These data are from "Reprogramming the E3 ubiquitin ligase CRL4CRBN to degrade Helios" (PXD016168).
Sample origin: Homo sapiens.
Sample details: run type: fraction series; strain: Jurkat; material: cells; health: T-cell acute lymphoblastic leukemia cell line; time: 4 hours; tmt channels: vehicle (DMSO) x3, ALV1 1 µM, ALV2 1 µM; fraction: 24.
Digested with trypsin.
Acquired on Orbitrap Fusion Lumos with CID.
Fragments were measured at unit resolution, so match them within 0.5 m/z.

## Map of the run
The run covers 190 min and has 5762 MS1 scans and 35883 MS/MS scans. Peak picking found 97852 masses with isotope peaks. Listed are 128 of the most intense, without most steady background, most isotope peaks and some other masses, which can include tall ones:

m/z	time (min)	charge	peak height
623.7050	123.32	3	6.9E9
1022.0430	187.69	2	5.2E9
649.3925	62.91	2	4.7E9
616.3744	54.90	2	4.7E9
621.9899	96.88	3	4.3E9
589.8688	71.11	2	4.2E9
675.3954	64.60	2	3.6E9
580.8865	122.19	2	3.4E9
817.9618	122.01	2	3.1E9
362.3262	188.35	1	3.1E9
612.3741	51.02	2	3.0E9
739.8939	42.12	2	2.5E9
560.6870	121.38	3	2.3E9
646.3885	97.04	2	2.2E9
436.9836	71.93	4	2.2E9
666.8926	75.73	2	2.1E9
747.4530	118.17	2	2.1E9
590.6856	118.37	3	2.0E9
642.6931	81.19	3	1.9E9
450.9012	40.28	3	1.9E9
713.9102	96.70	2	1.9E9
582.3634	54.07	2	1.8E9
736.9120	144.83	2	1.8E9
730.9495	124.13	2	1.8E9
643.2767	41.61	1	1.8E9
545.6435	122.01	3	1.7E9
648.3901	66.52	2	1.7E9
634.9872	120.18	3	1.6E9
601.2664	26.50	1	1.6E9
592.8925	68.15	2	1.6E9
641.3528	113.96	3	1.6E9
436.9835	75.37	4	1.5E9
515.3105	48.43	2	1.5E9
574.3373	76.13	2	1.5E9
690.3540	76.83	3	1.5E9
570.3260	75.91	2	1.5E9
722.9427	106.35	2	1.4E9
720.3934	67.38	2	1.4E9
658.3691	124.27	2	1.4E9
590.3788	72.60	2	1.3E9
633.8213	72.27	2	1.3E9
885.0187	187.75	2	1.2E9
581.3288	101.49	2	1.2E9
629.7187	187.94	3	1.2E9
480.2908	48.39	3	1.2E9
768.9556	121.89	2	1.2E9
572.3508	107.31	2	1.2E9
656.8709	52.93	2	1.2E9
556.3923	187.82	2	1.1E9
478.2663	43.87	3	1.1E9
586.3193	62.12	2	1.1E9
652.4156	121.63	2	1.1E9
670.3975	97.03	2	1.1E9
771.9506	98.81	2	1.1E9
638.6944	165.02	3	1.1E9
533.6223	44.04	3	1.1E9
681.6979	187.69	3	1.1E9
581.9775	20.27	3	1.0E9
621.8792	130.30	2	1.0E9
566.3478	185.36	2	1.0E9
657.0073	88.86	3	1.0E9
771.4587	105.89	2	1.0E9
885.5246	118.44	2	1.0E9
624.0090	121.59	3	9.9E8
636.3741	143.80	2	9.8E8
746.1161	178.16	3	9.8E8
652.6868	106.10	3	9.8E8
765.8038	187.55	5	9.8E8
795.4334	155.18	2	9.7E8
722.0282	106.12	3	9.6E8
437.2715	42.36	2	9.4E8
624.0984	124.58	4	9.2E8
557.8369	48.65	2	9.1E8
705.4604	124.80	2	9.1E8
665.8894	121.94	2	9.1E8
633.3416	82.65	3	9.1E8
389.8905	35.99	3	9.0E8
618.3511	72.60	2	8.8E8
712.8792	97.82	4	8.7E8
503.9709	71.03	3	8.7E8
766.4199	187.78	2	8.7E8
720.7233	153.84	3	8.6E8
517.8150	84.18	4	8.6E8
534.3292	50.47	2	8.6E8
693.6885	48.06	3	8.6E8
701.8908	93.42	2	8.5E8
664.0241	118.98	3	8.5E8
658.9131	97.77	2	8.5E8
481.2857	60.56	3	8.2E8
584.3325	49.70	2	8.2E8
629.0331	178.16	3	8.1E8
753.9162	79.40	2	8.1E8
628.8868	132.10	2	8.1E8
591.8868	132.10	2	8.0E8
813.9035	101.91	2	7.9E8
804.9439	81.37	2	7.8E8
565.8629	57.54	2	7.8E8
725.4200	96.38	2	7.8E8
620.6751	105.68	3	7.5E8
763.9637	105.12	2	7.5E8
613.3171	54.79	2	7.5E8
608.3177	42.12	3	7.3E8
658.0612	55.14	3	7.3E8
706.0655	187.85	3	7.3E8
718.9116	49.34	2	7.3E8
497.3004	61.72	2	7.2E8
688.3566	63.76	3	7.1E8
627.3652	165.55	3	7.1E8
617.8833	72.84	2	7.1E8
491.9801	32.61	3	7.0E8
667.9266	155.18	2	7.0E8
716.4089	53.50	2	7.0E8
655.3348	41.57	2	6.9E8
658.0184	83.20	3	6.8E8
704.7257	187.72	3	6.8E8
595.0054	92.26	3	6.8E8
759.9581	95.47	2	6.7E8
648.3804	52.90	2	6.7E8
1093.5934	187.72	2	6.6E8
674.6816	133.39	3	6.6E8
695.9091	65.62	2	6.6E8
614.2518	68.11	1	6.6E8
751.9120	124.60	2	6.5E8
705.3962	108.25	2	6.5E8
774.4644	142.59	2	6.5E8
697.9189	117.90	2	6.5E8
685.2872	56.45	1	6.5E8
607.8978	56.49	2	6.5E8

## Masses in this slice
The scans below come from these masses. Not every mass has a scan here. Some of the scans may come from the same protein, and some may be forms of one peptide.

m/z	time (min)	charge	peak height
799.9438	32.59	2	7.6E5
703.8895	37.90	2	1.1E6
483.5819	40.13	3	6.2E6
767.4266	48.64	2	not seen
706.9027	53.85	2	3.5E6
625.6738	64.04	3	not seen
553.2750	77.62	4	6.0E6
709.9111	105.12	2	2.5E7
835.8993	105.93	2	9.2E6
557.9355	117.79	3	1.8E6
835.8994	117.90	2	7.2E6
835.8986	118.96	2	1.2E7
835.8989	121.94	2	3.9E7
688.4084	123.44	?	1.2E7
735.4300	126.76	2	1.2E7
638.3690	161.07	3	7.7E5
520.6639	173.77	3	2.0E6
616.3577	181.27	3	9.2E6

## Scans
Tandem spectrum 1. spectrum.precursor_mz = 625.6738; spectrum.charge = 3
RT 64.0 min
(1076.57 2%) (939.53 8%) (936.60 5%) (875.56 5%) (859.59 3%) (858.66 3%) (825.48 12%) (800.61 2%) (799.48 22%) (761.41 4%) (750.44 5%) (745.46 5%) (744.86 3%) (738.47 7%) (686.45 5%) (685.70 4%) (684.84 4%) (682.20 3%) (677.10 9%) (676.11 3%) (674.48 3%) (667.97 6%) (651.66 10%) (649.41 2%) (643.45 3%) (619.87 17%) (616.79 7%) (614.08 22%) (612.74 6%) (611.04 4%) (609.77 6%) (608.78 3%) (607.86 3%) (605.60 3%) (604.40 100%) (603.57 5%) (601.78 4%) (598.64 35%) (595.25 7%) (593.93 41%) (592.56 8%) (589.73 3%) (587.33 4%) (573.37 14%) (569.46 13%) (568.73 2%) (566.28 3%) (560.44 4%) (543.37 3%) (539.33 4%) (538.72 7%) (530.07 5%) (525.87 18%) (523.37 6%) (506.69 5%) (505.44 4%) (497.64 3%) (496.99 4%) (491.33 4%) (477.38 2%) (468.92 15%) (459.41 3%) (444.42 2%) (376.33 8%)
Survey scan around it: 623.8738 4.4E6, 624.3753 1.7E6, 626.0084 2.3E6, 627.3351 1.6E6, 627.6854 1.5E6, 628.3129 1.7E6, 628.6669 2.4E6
Identified fragments:
376.33 y(1) +K[TMT6plex]
523.37 y(2) +M[Oxidation]
738.47 y(4) +SQ
825.48 y(5) +S
939.53 y(6) +N
1076.57 y(7) +H
573.37 b(3) +[TMT6plex]-DLD
686.45 b(4) +I
799.48 b(5) +L
936.60 b(6) +H
468.92 b(6)^2
525.87 b(7)^2 +N
569.46 b(8)^2 +S
677.10 b(10)^2 +SQ
750.44 b(11)^2 +M[Oxidation]
651.66 y(9)^2 or y(3)
619.87 parent-H2O^3
800.61 b(5) M+1
First choice: [TMT6plex]-DLDILHNSSQM[Oxidation]K[TMT6plex]
Posterior probability: 99%

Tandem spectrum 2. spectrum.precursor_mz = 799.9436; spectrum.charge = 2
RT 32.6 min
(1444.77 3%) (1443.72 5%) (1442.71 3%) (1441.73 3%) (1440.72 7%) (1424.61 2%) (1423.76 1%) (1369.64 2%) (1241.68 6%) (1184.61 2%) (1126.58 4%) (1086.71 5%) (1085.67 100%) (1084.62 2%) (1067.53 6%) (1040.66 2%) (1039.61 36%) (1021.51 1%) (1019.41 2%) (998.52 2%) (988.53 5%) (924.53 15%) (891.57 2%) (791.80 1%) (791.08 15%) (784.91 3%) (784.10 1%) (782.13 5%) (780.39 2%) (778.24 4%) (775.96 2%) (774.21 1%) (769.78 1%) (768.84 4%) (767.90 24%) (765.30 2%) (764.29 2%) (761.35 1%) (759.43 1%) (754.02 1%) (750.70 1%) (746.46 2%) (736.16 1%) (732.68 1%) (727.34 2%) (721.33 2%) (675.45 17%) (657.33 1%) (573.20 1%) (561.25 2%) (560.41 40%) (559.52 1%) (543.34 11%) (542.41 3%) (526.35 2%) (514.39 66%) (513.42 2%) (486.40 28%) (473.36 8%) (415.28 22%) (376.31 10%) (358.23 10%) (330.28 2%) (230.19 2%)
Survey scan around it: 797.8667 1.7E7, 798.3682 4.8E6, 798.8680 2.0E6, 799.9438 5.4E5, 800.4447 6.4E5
Identified fragments:
376.31 y(1) +K[TMT6plex]
473.36 y(2) +P
560.41 y(3) +S
675.45 y(4) +D
988.53 y(7) +PTD
1085.67 y(8) +P
1241.68 y(10) +GV
358.23 b(1) +[TMT6plex]-Q
415.28 b(2) +G
514.39 b(3) +V
924.53 b(7)
1039.61 b(8) +D
1126.58 b(9) +S
542.41 y(3)-H2O
1067.53 y(8)-H2O
330.28 a(1)
486.40 a(3)
543.34 y(3)-NH3 or y(8)^2
791.08 parent-H2O^2
561.25 y(3) M+1
1040.66 b(8) M+1
1086.71 y(8) M+1
First choice: [TMT6plex]-QGVPPTDDSPK[TMT6plex]
Posterior probability: 99%

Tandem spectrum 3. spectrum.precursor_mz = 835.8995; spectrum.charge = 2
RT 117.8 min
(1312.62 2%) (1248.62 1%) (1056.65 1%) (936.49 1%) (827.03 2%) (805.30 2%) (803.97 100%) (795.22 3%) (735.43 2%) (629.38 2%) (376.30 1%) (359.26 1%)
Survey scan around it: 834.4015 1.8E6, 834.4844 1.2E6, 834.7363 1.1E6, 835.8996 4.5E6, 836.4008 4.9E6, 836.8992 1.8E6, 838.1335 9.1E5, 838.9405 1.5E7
Identified fragments:
359.26 b(1) +[TMT6plex]-E
936.49 b(6)
First choice: [TMT6plex]-EGPM[Oxidation]FEAMIMNR
Posterior probability: 60%
Other possibilities: another sequence or form - 40%

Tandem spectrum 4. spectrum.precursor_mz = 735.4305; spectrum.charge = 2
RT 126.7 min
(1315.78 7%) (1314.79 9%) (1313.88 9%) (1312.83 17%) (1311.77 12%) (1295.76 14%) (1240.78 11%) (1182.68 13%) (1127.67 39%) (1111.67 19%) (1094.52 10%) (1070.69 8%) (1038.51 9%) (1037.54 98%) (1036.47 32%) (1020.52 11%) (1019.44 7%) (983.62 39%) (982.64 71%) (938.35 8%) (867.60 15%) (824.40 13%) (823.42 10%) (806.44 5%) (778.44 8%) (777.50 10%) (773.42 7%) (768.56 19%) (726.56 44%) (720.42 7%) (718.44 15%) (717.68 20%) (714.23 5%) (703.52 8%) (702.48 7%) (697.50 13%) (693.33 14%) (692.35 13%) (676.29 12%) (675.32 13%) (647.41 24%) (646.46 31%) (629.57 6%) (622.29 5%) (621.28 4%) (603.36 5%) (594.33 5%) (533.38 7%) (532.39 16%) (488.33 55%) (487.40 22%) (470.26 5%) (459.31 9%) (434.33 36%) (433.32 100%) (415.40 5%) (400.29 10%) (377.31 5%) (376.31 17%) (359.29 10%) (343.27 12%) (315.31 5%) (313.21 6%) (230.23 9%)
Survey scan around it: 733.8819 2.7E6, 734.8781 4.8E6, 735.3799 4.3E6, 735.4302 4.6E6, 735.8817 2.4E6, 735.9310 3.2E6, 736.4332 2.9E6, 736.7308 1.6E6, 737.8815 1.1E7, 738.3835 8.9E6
Identified fragments:
359.29 y(3) +ALR
488.33 y(4) +E
603.36 y(5) +D
702.48 y(6) +V
773.42 y(7) +A
983.62 y(9) +PL
1070.69 y(10) +S
1127.67 y(11) +G
343.27 b(1) +[TMT6plex]-L
400.29 b(2) +G
487.40 b(3) +S
697.50 b(5) +PL
768.56 b(6) +A
867.60 b(7) +V
982.64 b(8) +D
1111.67 b(9) +E
1182.68 b(10) +A
1295.76 b(11) +L
315.31 a(1)
459.31 a(3)
726.56 parent-H2O^2
First choice: [TMT6plex]-LGSPLAVDEALR
Posterior probability: 99%

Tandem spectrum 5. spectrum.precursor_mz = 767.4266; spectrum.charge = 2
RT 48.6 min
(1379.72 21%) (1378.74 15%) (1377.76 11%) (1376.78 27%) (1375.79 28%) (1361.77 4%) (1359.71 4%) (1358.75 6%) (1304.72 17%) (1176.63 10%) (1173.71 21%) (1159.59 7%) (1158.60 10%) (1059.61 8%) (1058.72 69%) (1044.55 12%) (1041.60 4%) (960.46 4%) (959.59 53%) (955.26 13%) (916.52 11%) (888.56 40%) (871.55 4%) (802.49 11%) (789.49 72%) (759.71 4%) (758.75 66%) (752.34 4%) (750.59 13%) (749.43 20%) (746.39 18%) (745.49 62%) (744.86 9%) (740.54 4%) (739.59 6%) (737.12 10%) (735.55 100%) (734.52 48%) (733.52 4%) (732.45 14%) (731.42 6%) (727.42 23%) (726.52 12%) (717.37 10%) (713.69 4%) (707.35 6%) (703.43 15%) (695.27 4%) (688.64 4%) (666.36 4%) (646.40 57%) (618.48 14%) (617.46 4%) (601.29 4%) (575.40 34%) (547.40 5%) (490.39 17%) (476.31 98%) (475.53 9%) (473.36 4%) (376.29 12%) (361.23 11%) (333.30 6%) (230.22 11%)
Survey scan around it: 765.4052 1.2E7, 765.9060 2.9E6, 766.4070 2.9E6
Identified fragments:
376.29 y(1) +K[TMT6plex]
490.39 y(2) +N
618.48 y(3) +Q
732.45 y(4) +N
789.49 y(5) +G
888.56 y(6) +V
959.59 y(7) +A
1058.72 y(8) +V
1173.71 y(9) +D
361.23 b(1) +[TMT6plex]-M
476.31 b(2) +D
575.40 b(3) +V
646.40 b(4) +A
745.49 b(5) +V
802.49 b(6) +G
916.52 b(7) +N
1044.55 b(8) +Q
1158.60 b(9) +N
473.36 y(2)-NH3
871.55 y(6)-NH3
1041.60 y(8)-NH3
727.42 b(5)-H2O
333.30 a(1)
547.40 a(3)
758.75 parent-H2O^2
733.52 y(4) M+1
746.39 b(5) M+1
960.46 y(7) M+1
1059.61 y(8) M+1
1159.59 b(9) M+1
First choice: [TMT6plex]-MDVAVGNQNK[TMT6plex]
Posterior probability: 99%

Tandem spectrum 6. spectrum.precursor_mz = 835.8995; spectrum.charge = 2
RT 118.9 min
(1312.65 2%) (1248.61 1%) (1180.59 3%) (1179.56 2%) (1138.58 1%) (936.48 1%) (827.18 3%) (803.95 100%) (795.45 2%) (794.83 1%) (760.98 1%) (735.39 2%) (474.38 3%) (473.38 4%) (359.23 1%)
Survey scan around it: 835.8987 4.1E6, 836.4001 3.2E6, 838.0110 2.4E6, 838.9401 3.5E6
Identified fragments:
735.39 y(6)
1312.65 y(11)
359.23 b(1) +[TMT6plex]-E
936.48 b(6)
1138.58 b(8) +AM
827.18 parent-H2O^2
First choice: [TMT6plex]-EGPM[Oxidation]FEAMIMNR
Posterior probability: 90%

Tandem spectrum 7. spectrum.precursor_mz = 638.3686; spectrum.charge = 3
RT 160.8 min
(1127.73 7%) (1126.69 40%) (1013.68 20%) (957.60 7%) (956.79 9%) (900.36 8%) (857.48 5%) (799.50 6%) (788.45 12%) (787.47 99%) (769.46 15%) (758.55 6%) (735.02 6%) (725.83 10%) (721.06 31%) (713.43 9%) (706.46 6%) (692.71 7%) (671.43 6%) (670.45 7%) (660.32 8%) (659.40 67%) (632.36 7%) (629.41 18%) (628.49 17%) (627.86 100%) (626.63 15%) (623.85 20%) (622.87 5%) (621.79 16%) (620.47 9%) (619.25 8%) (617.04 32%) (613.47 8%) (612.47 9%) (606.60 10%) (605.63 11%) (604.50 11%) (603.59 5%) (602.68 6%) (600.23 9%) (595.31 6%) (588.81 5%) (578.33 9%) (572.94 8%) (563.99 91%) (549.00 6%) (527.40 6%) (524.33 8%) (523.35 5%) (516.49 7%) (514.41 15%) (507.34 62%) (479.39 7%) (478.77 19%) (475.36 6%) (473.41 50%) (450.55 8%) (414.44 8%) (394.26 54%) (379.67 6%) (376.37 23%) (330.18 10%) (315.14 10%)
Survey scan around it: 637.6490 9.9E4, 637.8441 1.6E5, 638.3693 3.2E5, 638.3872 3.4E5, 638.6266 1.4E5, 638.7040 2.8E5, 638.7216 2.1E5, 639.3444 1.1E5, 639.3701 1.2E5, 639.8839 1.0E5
Identified fragments:
376.37 y(1) +K[TMT6plex]
473.41 y(2) +P
787.47 y(5) +PGC[Carbamidomethyl]
394.26 y(5)^2
713.43 b(5)
857.48 b(7) +SG
478.77 b(8)^2 +V
1013.68 b(9) +G
507.34 b(9)^2
1126.69 b(10) +L
563.99 b(10)^2
612.47 b(11)^2 +P
721.06 b(13)^2 +GC[Carbamidomethyl]
769.46 b(14)^2 or y(5)-H2O
788.45 y(5) M+1
1127.73 b(10) M+1
First choice: [TMT6plex]-LDAALSGVGLPGC[Carbamidomethyl]PK[TMT6plex]
Posterior probability: 99%

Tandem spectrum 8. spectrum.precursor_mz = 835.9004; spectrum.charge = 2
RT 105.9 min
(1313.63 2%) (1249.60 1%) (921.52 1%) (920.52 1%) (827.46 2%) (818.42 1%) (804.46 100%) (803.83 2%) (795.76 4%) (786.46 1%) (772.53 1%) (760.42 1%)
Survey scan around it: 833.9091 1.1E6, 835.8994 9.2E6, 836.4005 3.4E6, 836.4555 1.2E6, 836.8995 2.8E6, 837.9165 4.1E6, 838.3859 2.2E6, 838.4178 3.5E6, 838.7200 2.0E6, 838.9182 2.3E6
Identified fragments: -
First choice: [TMT6plex]-EGPMFEAM[Oxidation]IMNR
Posterior probability: 30%
Other possibilities: [TMT6plex]-EGPMFEAMIM[Oxidation]NR - 25%; another sequence or form - 45%

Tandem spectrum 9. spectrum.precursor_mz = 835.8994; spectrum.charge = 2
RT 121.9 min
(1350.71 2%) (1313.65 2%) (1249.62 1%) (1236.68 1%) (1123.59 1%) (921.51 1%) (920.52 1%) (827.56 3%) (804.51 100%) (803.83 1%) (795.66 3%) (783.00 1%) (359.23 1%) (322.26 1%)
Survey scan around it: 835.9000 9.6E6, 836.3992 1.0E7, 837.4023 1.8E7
Identified fragments:
359.23 b(1) +[TMT6plex]-E
920.52 b(6)
First choice: [TMT6plex]-EGPMFEAM[Oxidation]IMNR
Posterior probability: 30%
Other possibilities: [TMT6plex]-EGPMFEAMIM[Oxidation]NR - 25%; another sequence or form - 45%

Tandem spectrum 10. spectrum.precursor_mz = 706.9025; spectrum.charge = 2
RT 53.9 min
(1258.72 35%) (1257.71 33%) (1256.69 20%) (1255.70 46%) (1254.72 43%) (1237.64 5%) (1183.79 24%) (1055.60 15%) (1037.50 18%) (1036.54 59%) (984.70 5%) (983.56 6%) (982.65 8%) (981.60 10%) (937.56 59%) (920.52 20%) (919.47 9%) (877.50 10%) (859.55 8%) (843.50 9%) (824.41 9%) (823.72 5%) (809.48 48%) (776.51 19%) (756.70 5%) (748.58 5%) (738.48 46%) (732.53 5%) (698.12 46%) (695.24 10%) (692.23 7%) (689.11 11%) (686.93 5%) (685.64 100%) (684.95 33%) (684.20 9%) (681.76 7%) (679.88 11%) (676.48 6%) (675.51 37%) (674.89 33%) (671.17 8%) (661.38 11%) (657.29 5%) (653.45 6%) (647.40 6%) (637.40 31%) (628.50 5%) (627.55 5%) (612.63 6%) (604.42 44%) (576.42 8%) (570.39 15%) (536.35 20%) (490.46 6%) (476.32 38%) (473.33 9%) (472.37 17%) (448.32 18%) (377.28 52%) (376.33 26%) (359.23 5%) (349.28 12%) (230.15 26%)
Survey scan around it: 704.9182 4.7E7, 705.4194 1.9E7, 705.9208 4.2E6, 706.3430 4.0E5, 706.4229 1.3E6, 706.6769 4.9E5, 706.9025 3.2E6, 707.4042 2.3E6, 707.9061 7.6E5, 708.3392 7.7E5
Identified fragments:
376.33 y(1) +K[TMT6plex]
536.35 y(2) +C[Carbamidomethyl]
637.40 y(3) +T
738.48 y(4) +T
809.48 y(5) +A
937.56 y(6) +Q
1036.54 y(7) +V
377.28 b(1) +[TMT6plex]-F
476.32 b(2) +V
604.42 b(3) +Q
675.51 b(4) +A
776.51 b(5) +T
877.50 b(6) +T
359.23 y(1)-NH3
919.47 y(6)-H2O
920.52 y(6)-NH3
657.29 b(4)-H2O
859.55 b(6)-H2O
349.28 a(1)
448.32 a(2)
576.42 a(3)
647.40 a(4)
748.58 a(5)
698.12 parent-H2O^2
676.48 b(4) M+1
First choice: [TMT6plex]-FVQATTC[Carbamidomethyl]K[TMT6plex]
Posterior probability: 99%

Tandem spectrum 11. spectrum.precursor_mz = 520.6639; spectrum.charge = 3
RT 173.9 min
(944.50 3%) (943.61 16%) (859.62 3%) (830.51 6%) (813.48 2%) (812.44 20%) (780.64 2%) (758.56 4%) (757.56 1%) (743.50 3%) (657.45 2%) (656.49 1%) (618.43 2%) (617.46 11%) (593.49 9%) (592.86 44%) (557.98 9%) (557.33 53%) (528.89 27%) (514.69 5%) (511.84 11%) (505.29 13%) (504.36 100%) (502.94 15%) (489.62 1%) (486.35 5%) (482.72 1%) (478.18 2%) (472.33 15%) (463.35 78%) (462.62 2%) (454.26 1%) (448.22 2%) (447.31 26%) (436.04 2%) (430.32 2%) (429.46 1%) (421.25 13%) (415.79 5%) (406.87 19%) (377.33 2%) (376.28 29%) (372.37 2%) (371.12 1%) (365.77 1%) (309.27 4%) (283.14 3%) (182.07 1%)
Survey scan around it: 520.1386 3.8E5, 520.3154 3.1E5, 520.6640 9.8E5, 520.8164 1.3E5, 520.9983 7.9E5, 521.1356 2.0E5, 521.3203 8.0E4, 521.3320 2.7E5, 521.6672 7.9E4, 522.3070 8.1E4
Identified fragments:
376.28 y(1) +K[TMT6plex]
447.31 y(2) +A
504.36 y(3) +G
617.46 y(4) +L
309.27 y(4)^2
743.50 b(5)
372.37 b(5)^2
830.51 b(6) +S
415.79 b(6)^2
943.61 b(7) +L
472.33 b(7)^2
528.89 b(8)^2 +L
557.33 b(9)^2 +G
592.86 b(10)^2 +A
486.35 y(3)-H2O
812.44 b(6)-H2O
406.87 b(6)-H2O^2
463.35 b(7)-H2O^2
377.33 y(1) M+1
448.22 y(2) M+1
505.29 y(3) M+1
618.43 y(4) M+1
813.48 b(6)-H2O M+1
944.50 b(7) M+1
First choice: [TMT6plex]-TAIDLSLLGAK[TMT6plex]
Posterior probability: 99%

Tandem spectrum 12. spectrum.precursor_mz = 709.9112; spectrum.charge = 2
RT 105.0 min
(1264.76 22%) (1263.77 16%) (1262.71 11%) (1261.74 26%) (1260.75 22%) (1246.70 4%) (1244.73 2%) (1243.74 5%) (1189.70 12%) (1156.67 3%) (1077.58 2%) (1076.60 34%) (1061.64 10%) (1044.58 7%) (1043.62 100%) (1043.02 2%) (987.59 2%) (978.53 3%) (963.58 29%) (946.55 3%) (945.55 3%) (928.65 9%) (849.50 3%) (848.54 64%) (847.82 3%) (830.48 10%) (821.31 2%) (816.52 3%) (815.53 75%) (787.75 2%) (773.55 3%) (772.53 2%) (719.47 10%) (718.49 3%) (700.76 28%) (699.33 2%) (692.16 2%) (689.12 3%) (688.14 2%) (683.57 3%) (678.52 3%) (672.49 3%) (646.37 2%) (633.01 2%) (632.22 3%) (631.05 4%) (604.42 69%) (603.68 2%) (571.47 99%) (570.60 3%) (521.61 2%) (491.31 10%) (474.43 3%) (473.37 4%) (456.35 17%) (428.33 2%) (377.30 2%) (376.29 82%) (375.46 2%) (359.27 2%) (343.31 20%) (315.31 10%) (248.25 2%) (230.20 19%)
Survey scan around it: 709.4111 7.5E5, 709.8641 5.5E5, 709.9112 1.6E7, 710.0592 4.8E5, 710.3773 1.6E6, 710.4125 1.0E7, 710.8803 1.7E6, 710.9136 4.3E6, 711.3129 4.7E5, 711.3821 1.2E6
Identified fragments:
376.29 y(1) +K[TMT6plex]
491.31 y(2) +D
604.42 y(3) +L
719.47 y(4) +D
848.54 y(5) +E
963.58 y(6) +D
1076.60 y(7) +L
343.31 b(1) +[TMT6plex]-L
456.35 b(2) +L
571.47 b(3) +D
815.53 b(5) +ED
928.65 b(6) +L
1043.62 b(7) +D
359.27 y(1)-NH3
830.48 y(5)-H2O
945.55 y(6)-H2O
946.55 y(6)-NH3
315.31 a(1)
428.33 a(2)
672.49 a(4)
700.76 parent-H2O^2
377.30 y(1) M+1
816.52 b(5) M+1
849.50 y(5) M+1
1044.58 b(7) M+1
1077.58 y(7) M+1
First choice: [TMT6plex]-LLDEDLDK[TMT6plex]
Posterior probability: 99%

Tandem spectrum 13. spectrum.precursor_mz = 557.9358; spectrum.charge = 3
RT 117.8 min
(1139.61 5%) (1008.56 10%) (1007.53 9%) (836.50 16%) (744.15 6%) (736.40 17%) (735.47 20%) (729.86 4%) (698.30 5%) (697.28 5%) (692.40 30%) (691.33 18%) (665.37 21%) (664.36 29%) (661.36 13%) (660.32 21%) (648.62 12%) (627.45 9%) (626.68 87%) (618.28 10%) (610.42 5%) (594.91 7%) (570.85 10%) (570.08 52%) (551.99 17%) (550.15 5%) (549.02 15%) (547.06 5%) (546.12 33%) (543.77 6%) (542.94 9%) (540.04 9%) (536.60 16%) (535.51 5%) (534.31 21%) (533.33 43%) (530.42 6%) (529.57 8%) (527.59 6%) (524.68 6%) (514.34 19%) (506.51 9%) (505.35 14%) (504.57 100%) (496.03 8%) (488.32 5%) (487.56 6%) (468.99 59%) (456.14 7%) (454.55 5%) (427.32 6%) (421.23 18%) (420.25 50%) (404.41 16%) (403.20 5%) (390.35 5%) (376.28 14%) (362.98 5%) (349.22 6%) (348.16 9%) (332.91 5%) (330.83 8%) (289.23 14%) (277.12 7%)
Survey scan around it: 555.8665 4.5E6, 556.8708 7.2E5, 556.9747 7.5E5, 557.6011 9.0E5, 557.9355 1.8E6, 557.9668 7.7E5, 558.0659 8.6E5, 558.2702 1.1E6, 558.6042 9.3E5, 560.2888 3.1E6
Identified fragments:
289.23 y(2) +NR
420.25 y(3) +M
533.33 y(4) +I
664.36 y(5) +M
332.91 y(5)^2
735.47 y(6) +A
660.32 b(4)
404.41 b(5)^2 +F
468.99 b(6)^2 +E
1007.53 b(7) +A
504.57 b(7)^2
570.08 b(8)^2 +M
626.68 b(9)^2 +I
403.20 y(3)-NH3
551.99 parent-H2O^3
421.23 y(3) M+1
First choice: [TMT6plex]-EGPM[Oxidation]FEAMIMNR at M+1
Posterior probability: 99%

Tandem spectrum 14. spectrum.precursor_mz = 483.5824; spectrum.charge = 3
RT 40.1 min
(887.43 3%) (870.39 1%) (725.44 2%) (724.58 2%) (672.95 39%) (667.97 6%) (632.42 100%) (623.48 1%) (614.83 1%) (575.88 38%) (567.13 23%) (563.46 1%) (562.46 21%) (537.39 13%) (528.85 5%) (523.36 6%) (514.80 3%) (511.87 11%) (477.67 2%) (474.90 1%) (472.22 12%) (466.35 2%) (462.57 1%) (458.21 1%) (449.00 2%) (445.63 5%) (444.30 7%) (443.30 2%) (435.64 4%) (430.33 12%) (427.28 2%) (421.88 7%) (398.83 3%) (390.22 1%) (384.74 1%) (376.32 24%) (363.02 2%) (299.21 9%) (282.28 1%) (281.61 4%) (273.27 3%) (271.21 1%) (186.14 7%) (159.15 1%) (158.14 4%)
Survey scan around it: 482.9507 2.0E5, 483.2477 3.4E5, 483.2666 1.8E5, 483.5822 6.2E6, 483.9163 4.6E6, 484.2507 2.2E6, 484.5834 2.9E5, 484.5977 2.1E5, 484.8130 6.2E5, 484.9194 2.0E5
Identified fragments:
376.32 y(1) +K[TMT6plex]
562.46 y(2) +W
443.30 y(4)^2 +C[Carbamidomethyl]Y
511.87 y(5)^2 +H
575.88 y(6)^2 +Q
632.42 y(7)^2 +L
667.97 y(8)^2 +A
445.63 y(8)^3
186.14 b(2) +NA
299.21 b(3) +L
427.28 b(4) +Q
887.43 b(7) +HC[Carbamidomethyl]Y
444.30 b(7)^2
537.39 b(8)^2 +W
158.14 a(2)
477.67 parent-H2O^3
563.46 y(2) M+1
First choice: NALQHC[Carbamidomethyl]YWK[TMT6plex]
Posterior probability: 99%

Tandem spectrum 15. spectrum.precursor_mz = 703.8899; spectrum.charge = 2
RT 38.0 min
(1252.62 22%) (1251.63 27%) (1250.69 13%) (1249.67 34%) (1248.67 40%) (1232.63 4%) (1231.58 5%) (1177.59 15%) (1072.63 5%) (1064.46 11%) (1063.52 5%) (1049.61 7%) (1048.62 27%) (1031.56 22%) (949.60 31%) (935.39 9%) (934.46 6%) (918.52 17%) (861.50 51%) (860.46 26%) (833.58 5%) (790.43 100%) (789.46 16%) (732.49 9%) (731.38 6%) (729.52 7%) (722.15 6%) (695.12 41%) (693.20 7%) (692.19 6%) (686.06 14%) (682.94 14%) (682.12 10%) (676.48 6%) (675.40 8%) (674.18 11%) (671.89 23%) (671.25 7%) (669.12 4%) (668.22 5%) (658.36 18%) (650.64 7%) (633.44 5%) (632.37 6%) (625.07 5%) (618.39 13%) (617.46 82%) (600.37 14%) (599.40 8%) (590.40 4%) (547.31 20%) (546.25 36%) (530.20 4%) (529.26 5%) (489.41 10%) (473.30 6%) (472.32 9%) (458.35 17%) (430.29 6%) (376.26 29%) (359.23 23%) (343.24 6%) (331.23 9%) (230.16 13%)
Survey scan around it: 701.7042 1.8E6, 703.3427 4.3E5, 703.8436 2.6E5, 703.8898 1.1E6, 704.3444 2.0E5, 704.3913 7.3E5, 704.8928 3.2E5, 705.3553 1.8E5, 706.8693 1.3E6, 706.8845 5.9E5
Identified fragments:
376.26 y(1) +K[TMT6plex]
489.41 y(2) +I
617.46 y(3) +Q
732.49 y(4) +D
789.46 y(5) +G
949.60 y(6) +C[Carbamidomethyl]
1048.62 y(7) +V
359.23 b(1) +[TMT6plex]-E
458.35 b(2) +V
618.39 b(3) +C[Carbamidomethyl]
675.40 b(4) +G
790.43 b(5) +D
918.52 b(6) +Q
1031.56 b(7) +I
472.32 y(2)-NH3
599.40 y(3)-H2O
600.37 b(3)-H2O
331.23 a(1)
430.29 a(2)
590.40 a(3)
695.12 parent-H2O^2
1049.61 y(7) M+1
First choice: [TMT6plex]-EVC[Carbamidomethyl]GDQIK[TMT6plex]
Posterior probability: 99%

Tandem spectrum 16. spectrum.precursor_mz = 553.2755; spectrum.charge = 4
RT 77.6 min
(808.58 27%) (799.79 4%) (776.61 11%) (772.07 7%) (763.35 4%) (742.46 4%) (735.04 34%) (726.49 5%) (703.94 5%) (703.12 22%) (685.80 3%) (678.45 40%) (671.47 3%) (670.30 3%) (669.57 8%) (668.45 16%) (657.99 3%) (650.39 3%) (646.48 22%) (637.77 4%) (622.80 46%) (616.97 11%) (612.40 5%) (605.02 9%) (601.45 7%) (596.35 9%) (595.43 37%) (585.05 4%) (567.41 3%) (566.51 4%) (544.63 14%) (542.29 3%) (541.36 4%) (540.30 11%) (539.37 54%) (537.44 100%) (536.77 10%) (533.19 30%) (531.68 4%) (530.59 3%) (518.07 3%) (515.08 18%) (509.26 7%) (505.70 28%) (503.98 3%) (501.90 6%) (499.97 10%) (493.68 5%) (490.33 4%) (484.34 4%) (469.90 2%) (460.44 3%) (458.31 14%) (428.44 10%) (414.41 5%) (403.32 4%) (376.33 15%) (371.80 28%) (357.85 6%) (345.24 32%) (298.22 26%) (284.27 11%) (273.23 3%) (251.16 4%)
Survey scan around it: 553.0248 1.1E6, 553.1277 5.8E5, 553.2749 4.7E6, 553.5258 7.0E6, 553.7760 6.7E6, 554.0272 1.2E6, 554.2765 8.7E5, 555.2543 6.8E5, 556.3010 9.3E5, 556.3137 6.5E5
Identified fragments:
376.33 y(1) +K[TMT6plex]
539.37 y(2) +Y
668.45 y(3) +E
605.02 y(7)^2
678.45 y(8)^2 +M[Oxidation]
735.04 y(9)^2 +L
808.58 y(10)^2 +F
622.80 y(12)^3 +LH
345.24 b(1) +[TMT6plex]-D
458.31 b(2) +L
595.43 b(3) +H
298.22 b(3)^2
742.46 b(4) +F
371.80 b(4)^2
428.44 b(5)^2 +L
501.90 b(6)^2 +M[Oxidation]
646.48 b(8)^2 +EC[Carbamidomethyl]
515.08 b(10)^3 +NH
650.39 y(3)-H2O
596.35 b(3) M+1
669.57 y(3) M+1
First choice: [TMT6plex]-DLHFLM[Oxidation]EC[Carbamidomethyl]NHEYK[TMT6plex]
Posterior probability: 99%

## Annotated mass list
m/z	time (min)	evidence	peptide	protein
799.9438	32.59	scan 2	[TMT6plex]-QGVPPTDDSPK[TMT6plex]	AARS2
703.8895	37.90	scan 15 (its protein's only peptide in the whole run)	[TMT6plex]-EVC[Carbamidomethyl]GDQIK[TMT6plex]	BSCL2 (rests on one peptide)
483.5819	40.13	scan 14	NALQHC[Carbamidomethyl]YWK[TMT6plex]	HELLS
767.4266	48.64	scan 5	[TMT6plex]-MDVAVGNQNK[TMT6plex]	MICAL3
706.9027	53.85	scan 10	[TMT6plex]-FVQATTC[Carbamidomethyl]K[TMT6plex]	MICAL3
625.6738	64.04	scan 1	[TMT6plex]-DLDILHNSSQM[Oxidation]K[TMT6plex]	CENPQ
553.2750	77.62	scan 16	[TMT6plex]-DLHFLM[Oxidation]EC[Carbamidomethyl]NHEYK[TMT6plex]	SNX9
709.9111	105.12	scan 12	[TMT6plex]-LLDEDLDK[TMT6plex]	KIF20B
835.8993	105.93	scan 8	[TMT6plex]-EGPMFEAM[Oxidation]IMNR (only a guess)	U2SURP, if the peptide is right
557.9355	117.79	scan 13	[TMT6plex]-EGPM[Oxidation]FEAMIMNR at M+1	U2SURP
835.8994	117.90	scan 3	[TMT6plex]-EGPM[Oxidation]FEAMIMNR (uncertain)	U2SURP, if the peptide is right
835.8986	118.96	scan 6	[TMT6plex]-EGPM[Oxidation]FEAMIMNR	U2SURP
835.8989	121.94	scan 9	[TMT6plex]-EGPMFEAM[Oxidation]IMNR (only a guess)	U2SURP, if the peptide is right
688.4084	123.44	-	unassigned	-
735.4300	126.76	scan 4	[TMT6plex]-LGSPLAVDEALR	MICAL3
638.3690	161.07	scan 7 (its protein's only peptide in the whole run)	[TMT6plex]-LDAALSGVGLPGC[Carbamidomethyl]PK[TMT6plex]	MAP3K12 (rests on one peptide)
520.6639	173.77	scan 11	[TMT6plex]-TAIDLSLLGAK[TMT6plex]	MICAL3
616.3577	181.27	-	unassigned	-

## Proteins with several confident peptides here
- Scans 4, 5, 10 and 11: 4 peptides of [F-actin]-monooxygenase MICAL3 (MICAL3, Q7RTP6). These scans cover residues 19-26, 101-111, 712-721 and 1308-1319 of its 2002 residues.